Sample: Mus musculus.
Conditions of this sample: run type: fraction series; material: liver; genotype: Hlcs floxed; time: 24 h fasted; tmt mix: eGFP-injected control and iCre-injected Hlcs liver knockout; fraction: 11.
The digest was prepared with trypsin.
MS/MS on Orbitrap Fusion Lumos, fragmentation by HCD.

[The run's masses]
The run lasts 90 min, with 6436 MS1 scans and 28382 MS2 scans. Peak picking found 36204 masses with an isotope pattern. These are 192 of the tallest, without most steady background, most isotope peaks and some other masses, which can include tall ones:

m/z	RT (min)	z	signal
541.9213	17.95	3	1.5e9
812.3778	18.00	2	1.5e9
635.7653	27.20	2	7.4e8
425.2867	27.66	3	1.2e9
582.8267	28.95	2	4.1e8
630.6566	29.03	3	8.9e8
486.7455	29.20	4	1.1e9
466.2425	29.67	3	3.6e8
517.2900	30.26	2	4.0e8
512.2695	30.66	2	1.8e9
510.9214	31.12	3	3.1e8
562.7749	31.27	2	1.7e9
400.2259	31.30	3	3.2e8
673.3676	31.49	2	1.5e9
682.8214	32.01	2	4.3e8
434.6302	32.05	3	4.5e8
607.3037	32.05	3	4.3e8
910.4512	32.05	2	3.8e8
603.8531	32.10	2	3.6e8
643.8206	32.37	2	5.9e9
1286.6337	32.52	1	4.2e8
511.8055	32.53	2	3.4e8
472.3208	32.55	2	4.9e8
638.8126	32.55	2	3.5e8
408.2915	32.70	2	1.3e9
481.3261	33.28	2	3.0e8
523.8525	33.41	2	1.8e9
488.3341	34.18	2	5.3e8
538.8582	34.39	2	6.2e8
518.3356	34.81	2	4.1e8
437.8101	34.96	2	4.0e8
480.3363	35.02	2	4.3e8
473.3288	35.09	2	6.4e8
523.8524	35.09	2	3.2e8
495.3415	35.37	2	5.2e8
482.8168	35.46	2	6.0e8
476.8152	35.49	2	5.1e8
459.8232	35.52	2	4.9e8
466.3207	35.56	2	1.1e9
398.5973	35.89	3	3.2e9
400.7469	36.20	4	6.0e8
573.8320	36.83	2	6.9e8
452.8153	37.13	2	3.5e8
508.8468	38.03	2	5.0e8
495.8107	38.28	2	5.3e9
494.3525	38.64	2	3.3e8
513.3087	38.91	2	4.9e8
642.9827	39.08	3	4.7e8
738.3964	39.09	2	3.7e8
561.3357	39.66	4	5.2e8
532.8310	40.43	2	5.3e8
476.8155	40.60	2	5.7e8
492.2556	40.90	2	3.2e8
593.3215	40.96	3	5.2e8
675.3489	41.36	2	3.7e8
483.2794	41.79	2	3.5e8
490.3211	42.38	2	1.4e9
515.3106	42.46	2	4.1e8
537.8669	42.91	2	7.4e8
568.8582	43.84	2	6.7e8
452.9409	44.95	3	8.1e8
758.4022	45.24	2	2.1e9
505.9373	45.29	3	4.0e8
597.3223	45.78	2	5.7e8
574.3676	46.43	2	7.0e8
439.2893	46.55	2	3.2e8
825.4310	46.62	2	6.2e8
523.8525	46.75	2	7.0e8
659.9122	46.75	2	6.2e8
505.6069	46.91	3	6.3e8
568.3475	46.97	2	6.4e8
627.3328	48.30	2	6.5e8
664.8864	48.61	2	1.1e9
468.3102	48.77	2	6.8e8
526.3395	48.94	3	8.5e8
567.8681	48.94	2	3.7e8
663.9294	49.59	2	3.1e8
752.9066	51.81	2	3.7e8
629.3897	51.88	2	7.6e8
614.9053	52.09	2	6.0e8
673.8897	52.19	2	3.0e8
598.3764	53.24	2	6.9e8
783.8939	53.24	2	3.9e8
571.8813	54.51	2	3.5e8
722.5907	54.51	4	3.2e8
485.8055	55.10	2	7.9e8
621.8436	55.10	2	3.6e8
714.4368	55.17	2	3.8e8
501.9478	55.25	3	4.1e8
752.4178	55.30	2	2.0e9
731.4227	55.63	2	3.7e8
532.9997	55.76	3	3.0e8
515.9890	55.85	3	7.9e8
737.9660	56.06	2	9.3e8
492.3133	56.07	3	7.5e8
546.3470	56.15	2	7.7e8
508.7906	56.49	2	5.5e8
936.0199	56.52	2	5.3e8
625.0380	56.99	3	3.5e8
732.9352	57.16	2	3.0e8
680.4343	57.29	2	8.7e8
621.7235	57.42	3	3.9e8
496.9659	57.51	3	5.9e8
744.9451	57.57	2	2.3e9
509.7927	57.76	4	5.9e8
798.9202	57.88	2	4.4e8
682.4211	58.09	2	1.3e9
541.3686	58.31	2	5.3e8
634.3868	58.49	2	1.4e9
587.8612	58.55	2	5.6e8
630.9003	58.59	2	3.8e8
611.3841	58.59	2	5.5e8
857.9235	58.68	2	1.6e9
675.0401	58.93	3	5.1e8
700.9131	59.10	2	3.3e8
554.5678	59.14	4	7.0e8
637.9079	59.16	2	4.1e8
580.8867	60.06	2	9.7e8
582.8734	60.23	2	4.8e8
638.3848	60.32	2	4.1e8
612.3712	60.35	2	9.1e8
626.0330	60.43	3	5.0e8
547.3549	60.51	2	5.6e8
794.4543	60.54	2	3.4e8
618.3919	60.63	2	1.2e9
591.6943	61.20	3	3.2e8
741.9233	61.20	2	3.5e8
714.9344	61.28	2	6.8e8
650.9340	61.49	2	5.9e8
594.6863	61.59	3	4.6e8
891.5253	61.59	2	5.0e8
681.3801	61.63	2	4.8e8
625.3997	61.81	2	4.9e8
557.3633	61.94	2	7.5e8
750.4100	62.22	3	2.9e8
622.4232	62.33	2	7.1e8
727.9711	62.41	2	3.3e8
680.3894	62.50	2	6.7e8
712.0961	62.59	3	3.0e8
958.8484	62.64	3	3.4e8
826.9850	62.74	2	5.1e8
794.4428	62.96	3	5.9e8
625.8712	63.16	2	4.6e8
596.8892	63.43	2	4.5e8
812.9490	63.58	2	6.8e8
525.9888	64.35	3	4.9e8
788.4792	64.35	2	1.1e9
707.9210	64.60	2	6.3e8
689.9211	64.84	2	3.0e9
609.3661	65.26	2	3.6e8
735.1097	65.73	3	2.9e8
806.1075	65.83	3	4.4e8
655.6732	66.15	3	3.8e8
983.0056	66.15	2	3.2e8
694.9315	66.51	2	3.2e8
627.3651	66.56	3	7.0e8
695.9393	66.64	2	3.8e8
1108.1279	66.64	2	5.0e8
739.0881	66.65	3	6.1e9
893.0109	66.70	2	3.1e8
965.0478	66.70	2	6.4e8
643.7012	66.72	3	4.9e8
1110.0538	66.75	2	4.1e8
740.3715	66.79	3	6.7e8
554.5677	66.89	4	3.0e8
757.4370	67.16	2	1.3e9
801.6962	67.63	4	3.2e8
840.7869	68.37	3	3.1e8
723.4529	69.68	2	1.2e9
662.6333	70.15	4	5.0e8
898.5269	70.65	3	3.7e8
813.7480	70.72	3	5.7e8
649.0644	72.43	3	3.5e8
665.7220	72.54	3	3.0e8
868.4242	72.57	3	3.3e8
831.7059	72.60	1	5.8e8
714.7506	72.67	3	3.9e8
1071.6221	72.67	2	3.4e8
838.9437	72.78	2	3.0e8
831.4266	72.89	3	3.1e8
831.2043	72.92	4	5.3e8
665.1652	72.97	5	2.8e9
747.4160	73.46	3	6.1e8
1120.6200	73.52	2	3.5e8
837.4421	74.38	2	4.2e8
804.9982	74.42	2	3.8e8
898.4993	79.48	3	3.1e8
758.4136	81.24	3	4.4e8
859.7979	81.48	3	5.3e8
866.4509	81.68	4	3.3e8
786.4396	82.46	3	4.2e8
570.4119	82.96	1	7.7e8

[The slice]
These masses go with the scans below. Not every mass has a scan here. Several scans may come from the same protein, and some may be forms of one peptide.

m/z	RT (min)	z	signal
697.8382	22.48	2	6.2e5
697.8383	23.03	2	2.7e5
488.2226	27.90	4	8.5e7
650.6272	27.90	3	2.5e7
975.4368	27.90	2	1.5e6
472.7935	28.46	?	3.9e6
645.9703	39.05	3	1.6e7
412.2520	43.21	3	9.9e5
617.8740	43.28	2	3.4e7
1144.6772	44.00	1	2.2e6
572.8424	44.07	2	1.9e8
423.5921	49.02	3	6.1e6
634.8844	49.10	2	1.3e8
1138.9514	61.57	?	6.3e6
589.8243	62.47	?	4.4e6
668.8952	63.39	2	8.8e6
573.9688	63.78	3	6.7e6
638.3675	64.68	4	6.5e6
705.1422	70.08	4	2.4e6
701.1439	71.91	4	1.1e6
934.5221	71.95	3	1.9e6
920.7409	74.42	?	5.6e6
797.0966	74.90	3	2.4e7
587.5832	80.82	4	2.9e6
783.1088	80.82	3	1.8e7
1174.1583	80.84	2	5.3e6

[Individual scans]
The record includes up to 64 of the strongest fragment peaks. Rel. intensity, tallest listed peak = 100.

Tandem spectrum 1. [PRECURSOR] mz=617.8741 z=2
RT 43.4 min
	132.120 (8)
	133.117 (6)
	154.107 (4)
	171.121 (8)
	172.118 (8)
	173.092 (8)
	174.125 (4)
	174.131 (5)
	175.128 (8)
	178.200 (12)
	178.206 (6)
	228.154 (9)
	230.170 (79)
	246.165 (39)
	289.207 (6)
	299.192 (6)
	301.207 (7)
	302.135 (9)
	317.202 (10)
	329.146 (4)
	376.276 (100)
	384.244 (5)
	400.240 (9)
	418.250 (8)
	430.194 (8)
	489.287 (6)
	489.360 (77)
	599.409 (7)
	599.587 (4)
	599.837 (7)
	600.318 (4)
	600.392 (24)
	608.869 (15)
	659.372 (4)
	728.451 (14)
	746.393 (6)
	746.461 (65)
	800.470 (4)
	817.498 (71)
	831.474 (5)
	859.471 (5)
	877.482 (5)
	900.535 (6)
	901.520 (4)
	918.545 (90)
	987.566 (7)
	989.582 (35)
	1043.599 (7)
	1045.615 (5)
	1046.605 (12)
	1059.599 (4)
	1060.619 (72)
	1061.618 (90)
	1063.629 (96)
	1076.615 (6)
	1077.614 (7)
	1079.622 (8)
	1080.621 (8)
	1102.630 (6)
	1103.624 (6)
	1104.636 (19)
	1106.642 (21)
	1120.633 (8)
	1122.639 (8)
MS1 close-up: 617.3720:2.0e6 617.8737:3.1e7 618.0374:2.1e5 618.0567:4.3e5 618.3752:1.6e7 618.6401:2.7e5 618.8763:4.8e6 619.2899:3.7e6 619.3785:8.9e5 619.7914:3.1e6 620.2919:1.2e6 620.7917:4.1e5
Peak labels: 376.276: y1 +K(+229.16); 489.360: y2 +L; 746.461: y4 +EQ; 817.498: y5 +A; 918.545: y6 +T; 317.202: b1 +(+229.16)-S; 418.250: b2 +T; 489.287: b3 +A; 746.393: b5 +EQ; 859.471: b6 +L; 599.409: y3-H2O; 600.392: y3-NH3; 728.451: y4-H2O; 800.470: y5-NH3; 900.535: y6-H2O; 901.520: y6-NH3; 400.240: b2-H2O; 600.318: b4-H2O; 289.207: a1; 831.474: a6; 608.869: parent-H2O++; 173.092: internal TA; 302.135: internal TAE; 329.146: internal AEQ; 430.194: internal TAEQ; 230.170: tag ion
Top candidate: (+229.16)-STAEQLK(+229.16)
Estimated confidence: 90%
Source protein: Hmmr protein (Hmmr, Q8VDR2)

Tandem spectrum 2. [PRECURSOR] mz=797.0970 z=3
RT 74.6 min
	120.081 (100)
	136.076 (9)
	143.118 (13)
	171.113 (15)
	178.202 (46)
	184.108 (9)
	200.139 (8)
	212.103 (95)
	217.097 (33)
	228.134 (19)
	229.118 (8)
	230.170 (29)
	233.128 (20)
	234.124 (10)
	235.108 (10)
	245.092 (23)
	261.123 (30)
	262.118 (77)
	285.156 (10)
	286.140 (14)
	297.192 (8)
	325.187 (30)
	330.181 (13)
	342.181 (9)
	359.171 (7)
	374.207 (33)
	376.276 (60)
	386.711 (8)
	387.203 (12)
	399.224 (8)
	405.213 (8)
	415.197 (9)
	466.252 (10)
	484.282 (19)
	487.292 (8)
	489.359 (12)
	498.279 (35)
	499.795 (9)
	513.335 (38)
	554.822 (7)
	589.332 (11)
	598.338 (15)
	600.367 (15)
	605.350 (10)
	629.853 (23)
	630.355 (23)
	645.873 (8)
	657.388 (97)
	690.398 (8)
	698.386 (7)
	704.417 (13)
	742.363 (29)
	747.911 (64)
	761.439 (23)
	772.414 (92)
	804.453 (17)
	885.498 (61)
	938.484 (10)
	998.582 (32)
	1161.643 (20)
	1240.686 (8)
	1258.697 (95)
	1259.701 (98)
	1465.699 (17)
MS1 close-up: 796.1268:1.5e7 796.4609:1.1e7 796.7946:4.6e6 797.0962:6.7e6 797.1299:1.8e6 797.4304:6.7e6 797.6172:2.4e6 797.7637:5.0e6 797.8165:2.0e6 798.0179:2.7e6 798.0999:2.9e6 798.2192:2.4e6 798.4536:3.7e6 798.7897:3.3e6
Peak labels: 376.276: y1 +K(+229.16); 513.335: y2 +H; 600.367: y3 +S; 657.388: y4 +G; 772.414: y5 +D; 386.711: y5++; 885.498: y6 +I; 998.582: y7 +L; 499.795: y7++; 1161.643: y8 +Y; 1258.697: y9 +P; 629.853: y9++; 262.118: b2 +FN; 1240.686: y9-H2O; 245.092: b2-NH3; 415.197: b4-NH3; 234.124: a2; 143.118: internal LG-CO; 171.113: internal LG; 184.108: internal PN-CO; 200.139: internal NL-CO; 212.103: internal PN; 228.134: internal NL; 229.118: internal LD; 233.128: internal PY-CO; 261.123: internal PY; 285.156: internal NLG; 286.140: internal GLD; 325.187: internal PNL; 359.171: internal FPN; 374.207: internal LPY; 399.224: internal LGLD; 487.292: internal LPYL; 698.386: internal PNLPYL; 120.081: immonium F; 136.076: immonium Y; 230.170: tag ion; 630.355: y9++ isotope; 1259.701: y9 isotope
Top candidate: FNLGLDFPNLPYLIDGSHK(+229.16)
Estimated confidence: 99%
Source protein: Glutathione S-transferase Mu 3 (Gstm3, P19639)

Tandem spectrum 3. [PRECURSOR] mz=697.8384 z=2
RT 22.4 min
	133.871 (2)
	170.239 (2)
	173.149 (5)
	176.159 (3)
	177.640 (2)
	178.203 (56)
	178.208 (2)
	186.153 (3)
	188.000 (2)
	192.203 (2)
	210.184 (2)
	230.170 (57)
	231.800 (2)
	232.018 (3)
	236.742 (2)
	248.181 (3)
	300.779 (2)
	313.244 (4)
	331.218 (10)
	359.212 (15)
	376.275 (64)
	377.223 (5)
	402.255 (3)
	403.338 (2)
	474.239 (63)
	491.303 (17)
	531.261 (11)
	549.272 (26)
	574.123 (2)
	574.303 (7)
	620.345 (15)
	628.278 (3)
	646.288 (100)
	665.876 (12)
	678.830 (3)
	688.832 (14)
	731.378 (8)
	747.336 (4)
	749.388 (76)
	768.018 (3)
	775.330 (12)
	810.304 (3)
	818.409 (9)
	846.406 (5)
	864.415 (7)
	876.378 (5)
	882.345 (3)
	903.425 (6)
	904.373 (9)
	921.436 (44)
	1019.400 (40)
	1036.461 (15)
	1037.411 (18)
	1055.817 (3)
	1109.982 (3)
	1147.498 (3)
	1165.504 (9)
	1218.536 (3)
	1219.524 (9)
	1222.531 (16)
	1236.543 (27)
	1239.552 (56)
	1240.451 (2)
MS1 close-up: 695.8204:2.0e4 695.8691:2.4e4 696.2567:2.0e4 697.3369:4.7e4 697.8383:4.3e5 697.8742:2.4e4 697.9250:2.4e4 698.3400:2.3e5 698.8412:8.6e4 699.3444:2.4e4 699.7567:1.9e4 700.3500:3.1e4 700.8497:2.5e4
Peak labels: no ion series assigned
Top candidate: unidentified

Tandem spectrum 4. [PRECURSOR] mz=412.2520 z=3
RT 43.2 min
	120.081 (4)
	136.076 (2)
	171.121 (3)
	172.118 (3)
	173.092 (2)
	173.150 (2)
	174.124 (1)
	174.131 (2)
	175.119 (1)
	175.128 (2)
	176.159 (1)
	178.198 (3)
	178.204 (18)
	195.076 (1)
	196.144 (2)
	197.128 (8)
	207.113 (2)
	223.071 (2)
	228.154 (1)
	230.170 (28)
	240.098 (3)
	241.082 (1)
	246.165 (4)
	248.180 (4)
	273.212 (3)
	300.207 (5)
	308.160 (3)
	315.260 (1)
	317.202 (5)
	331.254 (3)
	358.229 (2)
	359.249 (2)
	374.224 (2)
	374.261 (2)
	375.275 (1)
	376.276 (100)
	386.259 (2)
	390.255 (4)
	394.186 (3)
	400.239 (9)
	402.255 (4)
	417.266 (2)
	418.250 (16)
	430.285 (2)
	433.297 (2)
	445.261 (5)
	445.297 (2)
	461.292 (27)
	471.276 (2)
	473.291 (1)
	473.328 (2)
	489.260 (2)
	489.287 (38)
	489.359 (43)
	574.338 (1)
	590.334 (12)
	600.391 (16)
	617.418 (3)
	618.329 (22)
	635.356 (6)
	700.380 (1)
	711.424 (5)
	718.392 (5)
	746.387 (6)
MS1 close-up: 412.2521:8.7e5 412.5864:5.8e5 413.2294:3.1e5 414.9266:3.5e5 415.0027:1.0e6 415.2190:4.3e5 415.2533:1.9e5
Same neutral mass as scan 1, in a different charge state and at about the same time. Shared peaks include scan 1's b1, b2, b3, b5, y1 and y2.
Peak labels: 376.276: y1 +K(+229.16); 489.359: y2 +L; 617.418: y3 +Q; 317.202: b1 +(+229.16)-S; 418.250: b2 +T; 489.287: b3 +A; 618.329: b4 +E; 746.387: b5 +Q; 359.249: y1-NH3; 600.391: y3-NH3; 400.239: b2-H2O; 471.276: b3-H2O; 390.255: a2; 461.292: a3; 590.334: a4; 718.392: a5; 173.092: internal TA; 230.170: tag ion
Top candidate: (+229.16)-STAEQLK(+229.16)
Estimated confidence: 98%
Source protein: Hmmr protein (Hmmr, Q8VDR2)

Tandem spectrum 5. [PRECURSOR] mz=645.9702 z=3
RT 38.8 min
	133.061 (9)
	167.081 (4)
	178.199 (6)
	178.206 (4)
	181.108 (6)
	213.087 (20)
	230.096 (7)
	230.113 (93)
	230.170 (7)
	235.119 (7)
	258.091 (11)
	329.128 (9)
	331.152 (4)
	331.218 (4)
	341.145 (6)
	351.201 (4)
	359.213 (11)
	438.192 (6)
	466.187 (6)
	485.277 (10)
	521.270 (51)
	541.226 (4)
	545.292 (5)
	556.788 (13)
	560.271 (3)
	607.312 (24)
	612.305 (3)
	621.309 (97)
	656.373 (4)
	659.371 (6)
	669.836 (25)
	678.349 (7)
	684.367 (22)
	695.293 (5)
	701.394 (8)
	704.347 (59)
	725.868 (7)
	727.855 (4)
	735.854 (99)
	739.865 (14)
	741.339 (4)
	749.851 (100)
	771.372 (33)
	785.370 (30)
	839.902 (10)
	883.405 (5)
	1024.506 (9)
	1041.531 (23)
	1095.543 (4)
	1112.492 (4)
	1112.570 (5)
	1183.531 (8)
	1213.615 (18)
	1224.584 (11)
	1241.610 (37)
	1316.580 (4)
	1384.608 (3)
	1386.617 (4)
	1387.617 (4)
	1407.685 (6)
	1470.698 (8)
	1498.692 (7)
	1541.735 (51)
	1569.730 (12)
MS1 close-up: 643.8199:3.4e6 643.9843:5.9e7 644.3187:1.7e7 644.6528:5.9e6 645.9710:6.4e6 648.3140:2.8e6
Peak labels: 133.061: y1 +N; 230.113: y2 +P; 695.293: y6; 359.213: b1 +(+229.16)-E; 545.292: b2 +W; 701.394: b3 +R; 351.201: b3++; 1041.531: b6 +PQD; 521.270: b6++; 1112.570: b7 +A; 556.788: b7++; 1241.610: b8 +E; 621.309: b8++; 669.836: b9++ +P; 1498.692: b10 +C(+57.02); 749.851: b10++; 1569.730: b11 +A; 785.370: b11++; 213.087: y2-NH3; 684.367: b3-NH3; 1024.506: b6-NH3; 1095.543: b7-NH3; 1224.584: b8-NH3; 612.305: b8-H2O++; 741.339: b10-NH3++; 331.218: a1; 1213.615: a8; 1470.698: a10; 1541.735: a11; 230.096: internal PC(+57.02)-CO; 235.119: internal HP; 258.091: internal PC(+57.02); 329.128: internal PC(+57.02)A; 341.145: internal PQD; 466.187: internal PC(+57.02)AH; 541.226: internal PQDAE; 230.170: tag ion
Top candidate: (+229.16)-EWRPQDAEPC(+57.02)AHPN
Estimated confidence: 99%
Source protein: Phosphoenolpyruvate carboxykinase, cytosolic [GTP] (Pck1, Q9Z2V4)

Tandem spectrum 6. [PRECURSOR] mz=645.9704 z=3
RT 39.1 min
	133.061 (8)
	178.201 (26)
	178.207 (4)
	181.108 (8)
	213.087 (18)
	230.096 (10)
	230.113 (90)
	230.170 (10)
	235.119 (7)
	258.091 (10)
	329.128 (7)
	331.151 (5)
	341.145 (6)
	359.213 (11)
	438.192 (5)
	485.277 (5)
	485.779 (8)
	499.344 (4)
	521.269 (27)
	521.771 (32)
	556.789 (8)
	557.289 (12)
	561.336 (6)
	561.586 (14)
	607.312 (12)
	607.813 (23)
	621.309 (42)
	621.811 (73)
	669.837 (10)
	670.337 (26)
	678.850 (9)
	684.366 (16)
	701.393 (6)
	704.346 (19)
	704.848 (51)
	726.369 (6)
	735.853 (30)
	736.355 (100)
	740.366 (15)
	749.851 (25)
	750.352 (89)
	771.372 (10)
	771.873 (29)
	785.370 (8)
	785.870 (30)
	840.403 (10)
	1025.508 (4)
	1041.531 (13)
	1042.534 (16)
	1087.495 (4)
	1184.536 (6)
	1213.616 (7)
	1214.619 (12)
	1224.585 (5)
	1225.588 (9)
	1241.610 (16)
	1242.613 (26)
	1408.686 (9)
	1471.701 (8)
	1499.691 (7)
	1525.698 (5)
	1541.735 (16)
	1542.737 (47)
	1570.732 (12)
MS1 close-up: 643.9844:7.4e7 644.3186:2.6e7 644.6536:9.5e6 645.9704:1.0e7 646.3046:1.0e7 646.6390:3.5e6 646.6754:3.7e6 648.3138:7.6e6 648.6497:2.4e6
The same precursor as scan 5 and at about the same time. Recurring here: scan 5's b7++, b8, b8++, b9++, b10++, b11++, y1 and y2.
Peak labels: 133.061: y1 +N; 230.113: y2 +P; 359.213: b1 +(+229.16)-E; 701.393: b3 +WR; 1041.531: b6 +PQD; 521.269: b6++; 556.789: b7++ +A; 1241.610: b8 +E; 621.309: b8++; 669.837: b9++ +P; 749.851: b10++ +C(+57.02); 785.370: b11++ +A; 213.087: y2-NH3; 684.366: b3-NH3; 1224.585: b8-NH3; 1213.616: a8; 329.128: internal PC(+57.02)A; 341.145: internal PQD; 230.170: tag ion; 521.771: b6++ isotope; 1042.534: b6 isotope
Top candidate: (+229.16)-EWRPQDAEPC(+57.02)AHPN
Estimated confidence: 99%
Source protein: Phosphoenolpyruvate carboxykinase, cytosolic [GTP] (Pck1, Q9Z2V4)

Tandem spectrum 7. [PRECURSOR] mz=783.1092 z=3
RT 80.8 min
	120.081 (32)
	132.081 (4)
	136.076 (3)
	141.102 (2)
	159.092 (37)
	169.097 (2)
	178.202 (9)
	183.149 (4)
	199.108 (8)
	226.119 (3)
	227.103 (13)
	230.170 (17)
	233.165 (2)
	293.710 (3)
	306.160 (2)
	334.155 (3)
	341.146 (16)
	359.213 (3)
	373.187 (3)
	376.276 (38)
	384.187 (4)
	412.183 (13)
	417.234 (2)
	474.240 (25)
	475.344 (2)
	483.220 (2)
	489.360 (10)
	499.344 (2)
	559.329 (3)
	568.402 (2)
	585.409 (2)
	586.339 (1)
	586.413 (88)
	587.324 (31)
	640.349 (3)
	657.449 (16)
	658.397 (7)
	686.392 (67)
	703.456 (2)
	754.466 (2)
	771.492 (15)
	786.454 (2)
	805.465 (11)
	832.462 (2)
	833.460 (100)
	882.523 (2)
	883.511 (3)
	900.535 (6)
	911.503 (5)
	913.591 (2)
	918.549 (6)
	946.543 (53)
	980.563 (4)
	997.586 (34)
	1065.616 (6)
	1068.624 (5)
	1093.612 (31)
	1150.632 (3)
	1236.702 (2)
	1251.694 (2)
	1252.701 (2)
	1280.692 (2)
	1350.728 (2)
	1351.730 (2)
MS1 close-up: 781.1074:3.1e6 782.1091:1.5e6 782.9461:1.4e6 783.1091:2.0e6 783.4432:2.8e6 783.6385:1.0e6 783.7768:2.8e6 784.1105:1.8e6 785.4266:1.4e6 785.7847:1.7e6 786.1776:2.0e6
Peak labels: 376.276: y1 +K(+229.16); 489.360: y2 +L; 586.413: y3 +P; 293.710: y3++; 657.449: y4 +A; 771.492: y5 +N; 900.535: y6 +E; 997.586: y7 +P; 1068.624: y8 +A; 359.213: b1 +(+229.16)-E; 474.240: b2 +D; 587.324: b3 +L; 686.392: b4 +V; 833.460: b5 +F; 946.543: b6 +I; 1093.612: b7 +F; 1350.728: b9 +WA; 568.402: y3-H2O; 754.466: y5-NH3; 882.523: y6-H2O; 883.511: y6-NH3; 980.563: y7-NH3; 1236.702: y9-H2O; 559.329: a3; 658.397: a4; 805.465: a5; 918.549: a6; 1065.616: a7; 141.102: internal AP-CO; 169.097: internal AP; 199.108: internal PE-CO; 227.103: internal PE; 306.160: internal FW-CO; 334.155: internal FW; 341.146: internal PEN; 412.183: internal APEN; 120.081: immonium F; 159.092: immonium W; 230.170: tag ion; 1351.730: b9 isotope
Top candidate: (+229.16)-EDLVFIFWAPENAPLK(+229.16)
Estimated confidence: 99%
Source protein: Cofilin-1 (Cfl1, P18760)

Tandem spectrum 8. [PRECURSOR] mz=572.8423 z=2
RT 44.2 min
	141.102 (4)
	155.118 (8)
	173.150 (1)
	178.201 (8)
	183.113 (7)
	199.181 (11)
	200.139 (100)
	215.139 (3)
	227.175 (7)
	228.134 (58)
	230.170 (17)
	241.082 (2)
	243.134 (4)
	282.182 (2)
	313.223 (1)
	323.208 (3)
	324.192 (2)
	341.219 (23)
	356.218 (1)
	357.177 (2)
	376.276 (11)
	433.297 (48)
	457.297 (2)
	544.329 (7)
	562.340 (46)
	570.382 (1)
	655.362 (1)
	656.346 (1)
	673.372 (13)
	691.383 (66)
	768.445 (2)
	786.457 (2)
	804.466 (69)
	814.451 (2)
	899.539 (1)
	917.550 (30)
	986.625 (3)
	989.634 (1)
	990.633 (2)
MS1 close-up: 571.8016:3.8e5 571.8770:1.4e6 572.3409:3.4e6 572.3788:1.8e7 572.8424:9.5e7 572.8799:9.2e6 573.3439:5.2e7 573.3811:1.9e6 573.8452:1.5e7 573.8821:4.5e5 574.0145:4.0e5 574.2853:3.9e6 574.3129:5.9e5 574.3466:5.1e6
Peak labels: 376.276: y1 +K(+229.16); 433.297: y2 +G; 562.340: y3 +E; 691.383: y4 +E; 804.466: y5 +L; 917.550: y6 +I; 228.134: b2 +NI; 341.219: b3 +I; 544.329: y3-H2O; 673.372: y4-H2O; 786.457: y5-H2O; 899.539: y6-H2O; 323.208: b3-H2O; 324.192: b3-NH3; 200.139: a2; 313.223: a3; 199.181: internal II-CO; 215.139: internal LE-CO; 227.175: internal II; 243.134: internal LE; 356.218: internal ILE; 230.170: tag ion
Top candidate: NIILEEGK(+229.16)
Estimated confidence: 99%
Source protein: Cofilin-1 (Cfl1, P18760)

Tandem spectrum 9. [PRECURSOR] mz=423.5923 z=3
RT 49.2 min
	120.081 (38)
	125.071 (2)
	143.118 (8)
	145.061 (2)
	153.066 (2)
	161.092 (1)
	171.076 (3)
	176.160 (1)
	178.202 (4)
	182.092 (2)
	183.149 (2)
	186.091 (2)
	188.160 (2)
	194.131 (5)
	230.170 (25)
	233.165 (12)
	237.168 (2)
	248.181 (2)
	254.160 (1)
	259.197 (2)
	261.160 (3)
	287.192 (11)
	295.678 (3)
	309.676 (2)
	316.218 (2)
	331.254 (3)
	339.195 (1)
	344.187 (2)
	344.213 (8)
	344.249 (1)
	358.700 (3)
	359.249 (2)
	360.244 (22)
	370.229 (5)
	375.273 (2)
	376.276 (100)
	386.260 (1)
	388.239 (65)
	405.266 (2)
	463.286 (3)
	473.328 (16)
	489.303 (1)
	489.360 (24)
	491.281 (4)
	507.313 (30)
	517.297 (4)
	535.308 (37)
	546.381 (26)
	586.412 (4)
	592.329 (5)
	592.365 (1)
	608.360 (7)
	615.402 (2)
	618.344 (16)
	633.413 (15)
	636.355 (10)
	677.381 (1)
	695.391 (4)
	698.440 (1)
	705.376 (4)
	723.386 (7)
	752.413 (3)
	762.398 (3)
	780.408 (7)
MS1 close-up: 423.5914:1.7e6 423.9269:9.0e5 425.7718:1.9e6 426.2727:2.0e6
Peak labels: 376.276: y1 +K(+229.16); 489.360: y2 +L; 546.381: y3 +G; 633.413: y4 +S; 287.192: b1 +(+229.16)-G; 388.239: b2 +T; 535.308: b3 +F; 636.355: b4 +T; 723.386: b5 +S; 780.408: b6 +G; 359.249: y1-NH3; 615.402: y4-H2O; 370.229: b2-H2O; 517.297: b3-H2O; 618.344: b4-H2O; 705.376: b5-H2O; 762.398: b6-H2O; 259.197: a1; 360.244: a2; 507.313: a3; 608.360: a4; 695.391: a5; 752.413: a6; 145.061: internal SG; 120.081: immonium F; 230.170: tag ion
Top candidate: (+229.16)-GTFTSGLK(+229.16)
Estimated confidence: 99%
Source protein: Succinate--CoA ligase [ADP-forming] subunit beta, mitochondrial (Sucla2, Q9Z2I9)

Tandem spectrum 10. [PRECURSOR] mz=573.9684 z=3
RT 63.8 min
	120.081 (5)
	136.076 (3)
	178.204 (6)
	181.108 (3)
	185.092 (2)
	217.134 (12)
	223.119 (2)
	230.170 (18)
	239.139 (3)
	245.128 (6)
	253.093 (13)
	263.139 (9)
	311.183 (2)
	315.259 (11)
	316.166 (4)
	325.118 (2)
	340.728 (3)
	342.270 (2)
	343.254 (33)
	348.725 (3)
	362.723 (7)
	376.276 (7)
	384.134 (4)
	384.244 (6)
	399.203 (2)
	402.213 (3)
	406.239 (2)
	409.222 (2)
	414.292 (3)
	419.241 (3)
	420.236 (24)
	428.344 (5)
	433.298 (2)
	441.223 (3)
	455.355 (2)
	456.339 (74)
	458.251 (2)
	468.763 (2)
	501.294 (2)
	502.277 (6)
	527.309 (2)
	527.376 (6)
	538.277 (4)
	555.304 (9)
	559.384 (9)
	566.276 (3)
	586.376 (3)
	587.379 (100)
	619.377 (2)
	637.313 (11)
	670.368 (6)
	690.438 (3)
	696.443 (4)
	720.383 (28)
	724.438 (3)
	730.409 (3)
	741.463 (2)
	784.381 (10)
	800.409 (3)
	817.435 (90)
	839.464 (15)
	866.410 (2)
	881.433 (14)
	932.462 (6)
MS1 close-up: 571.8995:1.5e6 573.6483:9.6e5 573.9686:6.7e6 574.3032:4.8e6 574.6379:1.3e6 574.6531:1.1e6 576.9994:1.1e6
Peak labels: 263.139: y2 +PF; 419.241: y3 +R; 566.276: y4 +M(+15.99); 637.313: y5 +A; 784.381: y6 +F; 881.433: y7 +P; 441.223: y7++; 343.254: b1 +(+229.16)-I; 456.339: b2 +I; 587.379: b3 +M; 724.438: b4 +H; 362.723: b4++; 839.464: b5 +D; 420.236: b5++; 468.763: b6++ +P; 245.128: y2-H2O; 402.213: y3-NH3; 502.277: y4-CH4SO; 817.435: y7-CH4SO; 409.222: y7-CH4SO++; 932.462: y8-CH4SO; 720.383: b10-H2O++; 315.259: a1; 428.344: a2; 559.384: a3; 696.443: a4; 253.093: internal HD; 316.166: internal PFA; 384.134: internal MHD; 120.081: immonium F; 230.170: tag ion
Top candidate: (+229.16)-IIMHDPFAM(+15.99)RPF
Estimated confidence: 99%
Source protein: Phosphoenolpyruvate carboxykinase, cytosolic [GTP] (Pck1, Q9Z2V4)

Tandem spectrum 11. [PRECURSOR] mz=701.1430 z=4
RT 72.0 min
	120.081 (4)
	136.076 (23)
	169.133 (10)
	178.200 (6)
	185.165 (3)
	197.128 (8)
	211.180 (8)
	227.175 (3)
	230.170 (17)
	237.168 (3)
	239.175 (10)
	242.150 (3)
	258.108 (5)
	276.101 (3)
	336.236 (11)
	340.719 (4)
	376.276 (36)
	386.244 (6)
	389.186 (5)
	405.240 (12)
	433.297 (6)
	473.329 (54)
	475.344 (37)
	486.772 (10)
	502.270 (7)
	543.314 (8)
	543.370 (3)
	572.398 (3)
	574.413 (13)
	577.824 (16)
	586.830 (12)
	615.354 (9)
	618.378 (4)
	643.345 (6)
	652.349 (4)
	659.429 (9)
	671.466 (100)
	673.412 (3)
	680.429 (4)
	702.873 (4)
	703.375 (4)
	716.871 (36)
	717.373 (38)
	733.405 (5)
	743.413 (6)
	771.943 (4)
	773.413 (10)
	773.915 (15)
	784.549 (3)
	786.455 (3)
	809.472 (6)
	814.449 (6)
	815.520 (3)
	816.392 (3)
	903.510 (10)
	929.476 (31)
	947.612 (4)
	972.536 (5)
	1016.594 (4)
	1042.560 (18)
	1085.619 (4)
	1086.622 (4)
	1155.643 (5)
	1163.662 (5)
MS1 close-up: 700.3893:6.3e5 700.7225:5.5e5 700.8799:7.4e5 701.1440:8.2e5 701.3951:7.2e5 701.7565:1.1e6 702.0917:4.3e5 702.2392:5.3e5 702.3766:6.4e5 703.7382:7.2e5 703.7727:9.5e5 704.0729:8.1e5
Peak labels: 376.276: y1 +K(+229.16); 473.329: y2 +P; 237.168: y2++; 572.398: y3 +V; 659.429: y4 +S; 815.520: y6 +GV; 543.370: b3 +(+229.16)-LSL; 680.429: b4 +H; 340.719: b4++; 809.472: b5 +E; 405.240: b5++; 972.536: b6 +Y; 486.772: b6++; 1085.619: b7 +L; 543.314: b7++; 586.830: b8++ +S; 652.349: b9++ +M; 716.871: b10++ +E; 773.413: b11++ +L; 577.824: b8-H2O++; 643.345: b9-H2O++; 258.108: internal EAG; 136.076: immonium Y; 230.170: tag ion; 717.373: b10++ isotope; 773.915: b11++ isotope; 1086.622: b7 isotope
Top candidate: (+229.16)-LSLHEYLSMELLQEAGVSVPK(+229.16)
Estimated confidence: 99%
Source protein: Succinate--CoA ligase [ADP-forming] subunit beta, mitochondrial (Sucla2, Q9Z2I9)

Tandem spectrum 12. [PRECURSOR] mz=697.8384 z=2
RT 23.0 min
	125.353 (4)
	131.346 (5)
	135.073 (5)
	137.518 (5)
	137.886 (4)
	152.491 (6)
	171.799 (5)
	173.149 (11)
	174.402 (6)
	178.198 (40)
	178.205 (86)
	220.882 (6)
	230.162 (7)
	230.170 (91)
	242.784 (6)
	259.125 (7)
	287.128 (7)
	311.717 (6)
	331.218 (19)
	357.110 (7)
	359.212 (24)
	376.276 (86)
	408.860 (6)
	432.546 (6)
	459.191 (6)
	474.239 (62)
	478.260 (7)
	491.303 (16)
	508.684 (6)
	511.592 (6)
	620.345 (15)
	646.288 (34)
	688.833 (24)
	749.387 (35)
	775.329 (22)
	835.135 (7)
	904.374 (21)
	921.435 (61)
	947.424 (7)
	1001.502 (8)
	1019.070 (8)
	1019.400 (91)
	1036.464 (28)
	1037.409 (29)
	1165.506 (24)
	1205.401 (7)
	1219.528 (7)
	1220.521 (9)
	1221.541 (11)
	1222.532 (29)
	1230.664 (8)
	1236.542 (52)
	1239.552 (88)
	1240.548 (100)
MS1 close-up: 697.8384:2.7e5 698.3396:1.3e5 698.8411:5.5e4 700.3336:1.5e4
Peak labels: no ion series assigned
Top candidate: unidentified

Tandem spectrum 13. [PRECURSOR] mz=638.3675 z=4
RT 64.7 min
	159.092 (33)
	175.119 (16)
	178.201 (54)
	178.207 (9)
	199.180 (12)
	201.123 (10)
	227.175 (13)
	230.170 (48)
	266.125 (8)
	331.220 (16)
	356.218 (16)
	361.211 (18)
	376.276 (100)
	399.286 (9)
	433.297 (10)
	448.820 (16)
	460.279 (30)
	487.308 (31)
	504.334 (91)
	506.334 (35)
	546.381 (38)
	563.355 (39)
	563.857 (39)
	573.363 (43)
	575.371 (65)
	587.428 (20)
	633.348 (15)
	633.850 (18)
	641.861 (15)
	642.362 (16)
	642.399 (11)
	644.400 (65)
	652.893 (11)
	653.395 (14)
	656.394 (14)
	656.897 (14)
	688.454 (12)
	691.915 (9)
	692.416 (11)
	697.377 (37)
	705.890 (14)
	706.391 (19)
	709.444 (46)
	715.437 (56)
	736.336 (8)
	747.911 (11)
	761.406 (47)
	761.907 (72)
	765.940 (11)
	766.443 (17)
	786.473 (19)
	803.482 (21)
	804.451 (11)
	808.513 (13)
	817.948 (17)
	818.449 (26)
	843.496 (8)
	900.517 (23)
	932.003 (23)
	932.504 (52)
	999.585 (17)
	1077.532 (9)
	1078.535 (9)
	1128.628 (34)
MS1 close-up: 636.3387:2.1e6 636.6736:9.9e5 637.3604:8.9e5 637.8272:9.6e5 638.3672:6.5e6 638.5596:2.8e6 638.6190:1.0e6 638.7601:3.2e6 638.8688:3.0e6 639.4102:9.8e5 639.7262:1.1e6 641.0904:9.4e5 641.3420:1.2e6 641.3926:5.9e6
Peak labels: 376.276: y1 +K(+229.16); 504.334: y2 +Q; 575.371: y3 +A; 688.454: y4 +L; 803.482: y5 +D; 361.211: b1 +(+229.16)-M; 460.279: b2 +V; 573.363: b3 +L; 644.400: b4 +A; 715.437: b5 +A; 786.473: b6 +A; 843.496: b7 +G; 900.517: b8 +G; 999.585: b9 +V; 1128.628: b10 +E; 633.348: b11++ +H; 697.377: b12++ +Q; 761.406: b13++ +Q; 817.948: b14++ +L; 932.003: b16++ +LD; 487.308: y2-NH3; 199.180: internal LL-CO; 227.175: internal LL; 266.125: internal HQ; 230.170: tag ion; 633.850: b11++ isotope; 761.907: b13++ isotope; 818.449: b14++ isotope
Top candidate: (+229.16)-MVLAAAGGVEHQQLLDLAQK(+229.16)
Estimated confidence: 99%
Source protein: Cytochrome b-c1 complex subunit 1, mitochondrial (Uqcrc1, Q9CZ13)

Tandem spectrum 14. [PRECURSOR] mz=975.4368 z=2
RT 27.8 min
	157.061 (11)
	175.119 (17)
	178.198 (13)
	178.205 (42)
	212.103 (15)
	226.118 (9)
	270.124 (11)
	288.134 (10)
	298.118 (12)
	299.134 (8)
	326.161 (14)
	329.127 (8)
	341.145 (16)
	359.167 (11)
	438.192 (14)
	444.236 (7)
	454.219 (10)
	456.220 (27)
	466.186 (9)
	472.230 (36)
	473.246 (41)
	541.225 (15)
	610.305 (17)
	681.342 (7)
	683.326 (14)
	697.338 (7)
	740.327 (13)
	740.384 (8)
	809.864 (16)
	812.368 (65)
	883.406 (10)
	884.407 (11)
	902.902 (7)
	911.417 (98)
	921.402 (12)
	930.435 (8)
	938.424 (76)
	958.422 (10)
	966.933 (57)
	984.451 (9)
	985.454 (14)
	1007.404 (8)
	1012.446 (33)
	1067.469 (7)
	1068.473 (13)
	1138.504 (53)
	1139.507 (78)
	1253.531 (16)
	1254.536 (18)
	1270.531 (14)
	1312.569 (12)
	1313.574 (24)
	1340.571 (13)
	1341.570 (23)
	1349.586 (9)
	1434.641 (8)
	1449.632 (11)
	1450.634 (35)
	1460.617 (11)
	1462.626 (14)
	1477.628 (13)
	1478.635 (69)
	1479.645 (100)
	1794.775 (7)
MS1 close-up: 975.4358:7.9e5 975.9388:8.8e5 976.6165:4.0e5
Peak labels: 175.119: y1 +R; 473.246: y4 +PNS; 610.305: y5 +H; 681.342: y6 +A; 938.424: y8 +PC(+57.02); 1067.469: y9 +E; 1138.504: y10 +A; 1253.531: y11 +D; 1478.635: y13 +PQ; 472.230: b3 +EWR; 697.338: b5 +PQ; 812.368: b6 +D; 883.406: b7 +A; 1012.446: b8 +E; 1340.571: b11 +PC(+57.02)A; 1477.628: b12 +H; 359.167: y3-NH3; 456.220: y4-NH3; 921.402: y8-NH3; 298.118: b2-H2O; 454.219: b3-H2O; 288.134: a2; 444.236: a3; 984.451: a8; 1312.569: a11; 1449.632: a12; 212.103: internal PN; 226.118: internal PQ; 299.134: internal PNS; 329.127: internal PC(+57.02)A; 341.145: internal PQD; 466.186: internal PC(+57.02)AH; 541.225: internal PQDAE; 884.407: b7 isotope; 1254.536: y11 isotope; 1479.645: y13 isotope
Top candidate: EWRPQDAEPC(+57.02)AHPNSR
Estimated confidence: 99%
Source protein: Phosphoenolpyruvate carboxykinase, cytosolic [GTP] (Pck1, Q9Z2V4)

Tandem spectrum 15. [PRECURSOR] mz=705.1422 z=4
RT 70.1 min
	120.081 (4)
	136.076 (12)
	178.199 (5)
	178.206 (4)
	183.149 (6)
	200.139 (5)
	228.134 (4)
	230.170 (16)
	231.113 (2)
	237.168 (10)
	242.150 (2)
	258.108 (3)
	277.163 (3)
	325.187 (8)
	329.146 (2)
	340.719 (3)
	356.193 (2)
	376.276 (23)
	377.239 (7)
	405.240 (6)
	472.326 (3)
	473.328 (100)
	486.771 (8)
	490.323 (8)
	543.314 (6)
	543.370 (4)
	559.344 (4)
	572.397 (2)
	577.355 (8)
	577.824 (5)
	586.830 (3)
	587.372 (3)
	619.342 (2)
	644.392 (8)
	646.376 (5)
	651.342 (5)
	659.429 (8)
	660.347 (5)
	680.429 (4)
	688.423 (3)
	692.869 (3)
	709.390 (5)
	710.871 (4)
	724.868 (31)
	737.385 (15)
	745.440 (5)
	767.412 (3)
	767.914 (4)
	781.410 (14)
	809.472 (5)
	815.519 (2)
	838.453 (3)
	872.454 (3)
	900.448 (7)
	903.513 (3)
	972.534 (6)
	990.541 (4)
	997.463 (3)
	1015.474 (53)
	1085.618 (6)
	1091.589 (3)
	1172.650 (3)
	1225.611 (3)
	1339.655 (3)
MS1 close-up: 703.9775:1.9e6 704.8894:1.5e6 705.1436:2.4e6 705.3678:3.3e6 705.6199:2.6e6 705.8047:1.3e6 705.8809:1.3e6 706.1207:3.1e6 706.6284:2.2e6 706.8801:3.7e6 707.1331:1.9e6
Against scan 11, the neutral mass is about 16.00 Da heavier. Recurring here: that scan's b7++, b8++, y1, y2, y2++, y3, y4 and y6. Shifted by that mass, divided by the ion's charge: that scan's b9++ to 660.347, b10++ to 724.868, b11++ to 781.410.
Peak labels: 376.276: y1 +K(+229.16); 473.328: y2 +P; 237.168: y2++; 572.397: y3 +V; 659.429: y4 +S; 815.519: y6 +GV; 543.370: b3 +(+229.16)-LSL; 680.429: b4 +H; 340.719: b4++; 809.472: b5 +E; 405.240: b5++; 972.534: b6 +Y; 486.771: b6++; 1085.618: b7 +L; 543.314: b7++; 1172.650: b8 +S; 586.830: b8++; 660.347: b9++ +M(+15.99); 724.868: b10++ +E; 781.410: b11++ +L; 577.824: b8-H2O++; 651.342: b9-H2O++; 228.134: internal AGV; 242.150: internal LQ; 258.108: internal QE; 329.146: internal QEA; 136.076: immonium Y; 230.170: tag ion
Top candidate: (+229.16)-LSLHEYLSM(+15.99)ELLQEAGVSVPK(+229.16)
Estimated confidence: 99%
Source protein: Succinate--CoA ligase [ADP-forming] subunit beta, mitochondrial (Sucla2, Q9Z2I9)

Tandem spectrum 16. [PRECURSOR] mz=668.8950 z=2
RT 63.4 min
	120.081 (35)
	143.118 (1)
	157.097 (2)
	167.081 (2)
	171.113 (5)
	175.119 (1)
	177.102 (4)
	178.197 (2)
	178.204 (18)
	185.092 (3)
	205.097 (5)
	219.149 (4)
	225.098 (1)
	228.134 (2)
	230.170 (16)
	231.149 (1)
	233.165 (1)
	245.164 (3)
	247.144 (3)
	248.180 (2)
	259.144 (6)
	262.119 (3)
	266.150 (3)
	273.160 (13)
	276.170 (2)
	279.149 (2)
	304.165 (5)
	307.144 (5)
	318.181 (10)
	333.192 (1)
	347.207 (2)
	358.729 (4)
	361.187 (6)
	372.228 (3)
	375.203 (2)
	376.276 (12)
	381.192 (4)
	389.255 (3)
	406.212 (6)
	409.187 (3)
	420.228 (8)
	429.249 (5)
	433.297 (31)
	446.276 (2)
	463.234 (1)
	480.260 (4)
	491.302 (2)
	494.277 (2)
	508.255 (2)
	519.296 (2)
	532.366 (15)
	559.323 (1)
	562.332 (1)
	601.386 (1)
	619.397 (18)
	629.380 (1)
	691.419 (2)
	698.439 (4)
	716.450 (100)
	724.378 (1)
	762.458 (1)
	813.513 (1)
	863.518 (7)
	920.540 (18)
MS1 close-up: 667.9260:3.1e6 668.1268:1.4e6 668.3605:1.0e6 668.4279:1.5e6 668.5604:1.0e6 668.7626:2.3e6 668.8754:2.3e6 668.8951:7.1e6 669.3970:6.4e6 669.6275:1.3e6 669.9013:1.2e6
Peak labels: 376.276: y1 +K(+229.16); 433.297: y2 +G; 532.366: y3 +V; 619.397: y4 +S; 716.450: y5 +P; 358.729: y5++; 863.518: y6 +F; 920.540: y7 +G; 171.113: b2 +IG; 318.181: b3 +F; 601.386: y4-H2O; 698.439: y5-H2O; 143.118: a2; 157.097: internal VG; 167.081: internal PS-H2O; 177.102: internal GF-CO; 185.092: internal PS; 205.097: internal GF; 219.149: internal FV-CO; 247.144: internal FV; 304.165: internal GFV; 361.187: internal GFVG; 120.081: immonium F; 230.170: tag ion
Top candidate: IGFVGFPSVGK(+229.16)
Estimated confidence: 99%
Source protein: Developmentally-regulated GTP-binding protein 1 (Drg1, P32233)

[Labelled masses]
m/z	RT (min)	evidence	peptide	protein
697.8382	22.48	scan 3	unknown	-
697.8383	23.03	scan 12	unknown	-
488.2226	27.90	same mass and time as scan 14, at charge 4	EWRPQDAEPC(+57.02)AHPNSR	Pck1
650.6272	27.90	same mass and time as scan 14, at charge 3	EWRPQDAEPC(+57.02)AHPNSR	Pck1
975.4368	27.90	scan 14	EWRPQDAEPC(+57.02)AHPNSR	Pck1
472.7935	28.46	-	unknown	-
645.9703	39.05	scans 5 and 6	(+229.16)-EWRPQDAEPC(+57.02)AHPN	Pck1
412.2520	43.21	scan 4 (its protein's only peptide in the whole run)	(+229.16)-STAEQLK(+229.16)	Hmmr (rests on one peptide)
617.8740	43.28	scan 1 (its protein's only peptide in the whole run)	(+229.16)-STAEQLK(+229.16)	Hmmr (rests on one peptide)
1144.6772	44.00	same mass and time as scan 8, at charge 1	NIILEEGK(+229.16)	Cfl1
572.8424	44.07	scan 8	NIILEEGK(+229.16)	Cfl1
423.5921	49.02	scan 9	(+229.16)-GTFTSGLK(+229.16)	Sucla2
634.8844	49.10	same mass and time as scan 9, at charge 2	(+229.16)-GTFTSGLK(+229.16)	Sucla2
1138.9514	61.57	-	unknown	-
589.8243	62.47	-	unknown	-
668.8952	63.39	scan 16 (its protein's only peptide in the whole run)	IGFVGFPSVGK(+229.16)	Drg1 (rests on one peptide)
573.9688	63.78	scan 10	(+229.16)-IIMHDPFAM(+15.99)RPF	Pck1
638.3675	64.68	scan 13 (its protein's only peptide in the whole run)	(+229.16)-MVLAAAGGVEHQQLLDLAQK(+229.16)	Uqcrc1 (rests on one peptide)
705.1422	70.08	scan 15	(+229.16)-LSLHEYLSM(+15.99)ELLQEAGVSVPK(+229.16)	Sucla2
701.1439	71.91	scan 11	(+229.16)-LSLHEYLSMELLQEAGVSVPK(+229.16)	Sucla2
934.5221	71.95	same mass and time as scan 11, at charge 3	(+229.16)-LSLHEYLSMELLQEAGVSVPK(+229.16)	Sucla2
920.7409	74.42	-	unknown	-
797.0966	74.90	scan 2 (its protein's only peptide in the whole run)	FNLGLDFPNLPYLIDGSHK(+229.16)	Gstm3 (rests on one peptide)
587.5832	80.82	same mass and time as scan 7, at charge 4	(+229.16)-EDLVFIFWAPENAPLK(+229.16)	Cfl1
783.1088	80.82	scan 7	(+229.16)-EDLVFIFWAPENAPLK(+229.16)	Cfl1
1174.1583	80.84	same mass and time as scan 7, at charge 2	(+229.16)-EDLVFIFWAPENAPLK(+229.16)	Cfl1

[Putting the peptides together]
- Scans 5, 6, 10 and 14: 3 peptides of Phosphoenolpyruvate carboxykinase, cytosolic [GTP] (Pck1, Q9Z2V4). These scans cover residues 390-405 and 474-485 of its 622 residues.
- Scans 7 and 8: 2 peptides of Cofilin-1 (Cfl1, P18760). These scans cover residues 46-53 and 97-112 of its 166 residues.
- Scans 9, 11 and 15: 2 peptides of Succinate--CoA ligase [ADP-forming] subunit beta, mitochondrial (Sucla2, Q9Z2I9). These scans cover residues 53-73 and 109-116 of its 463 residues.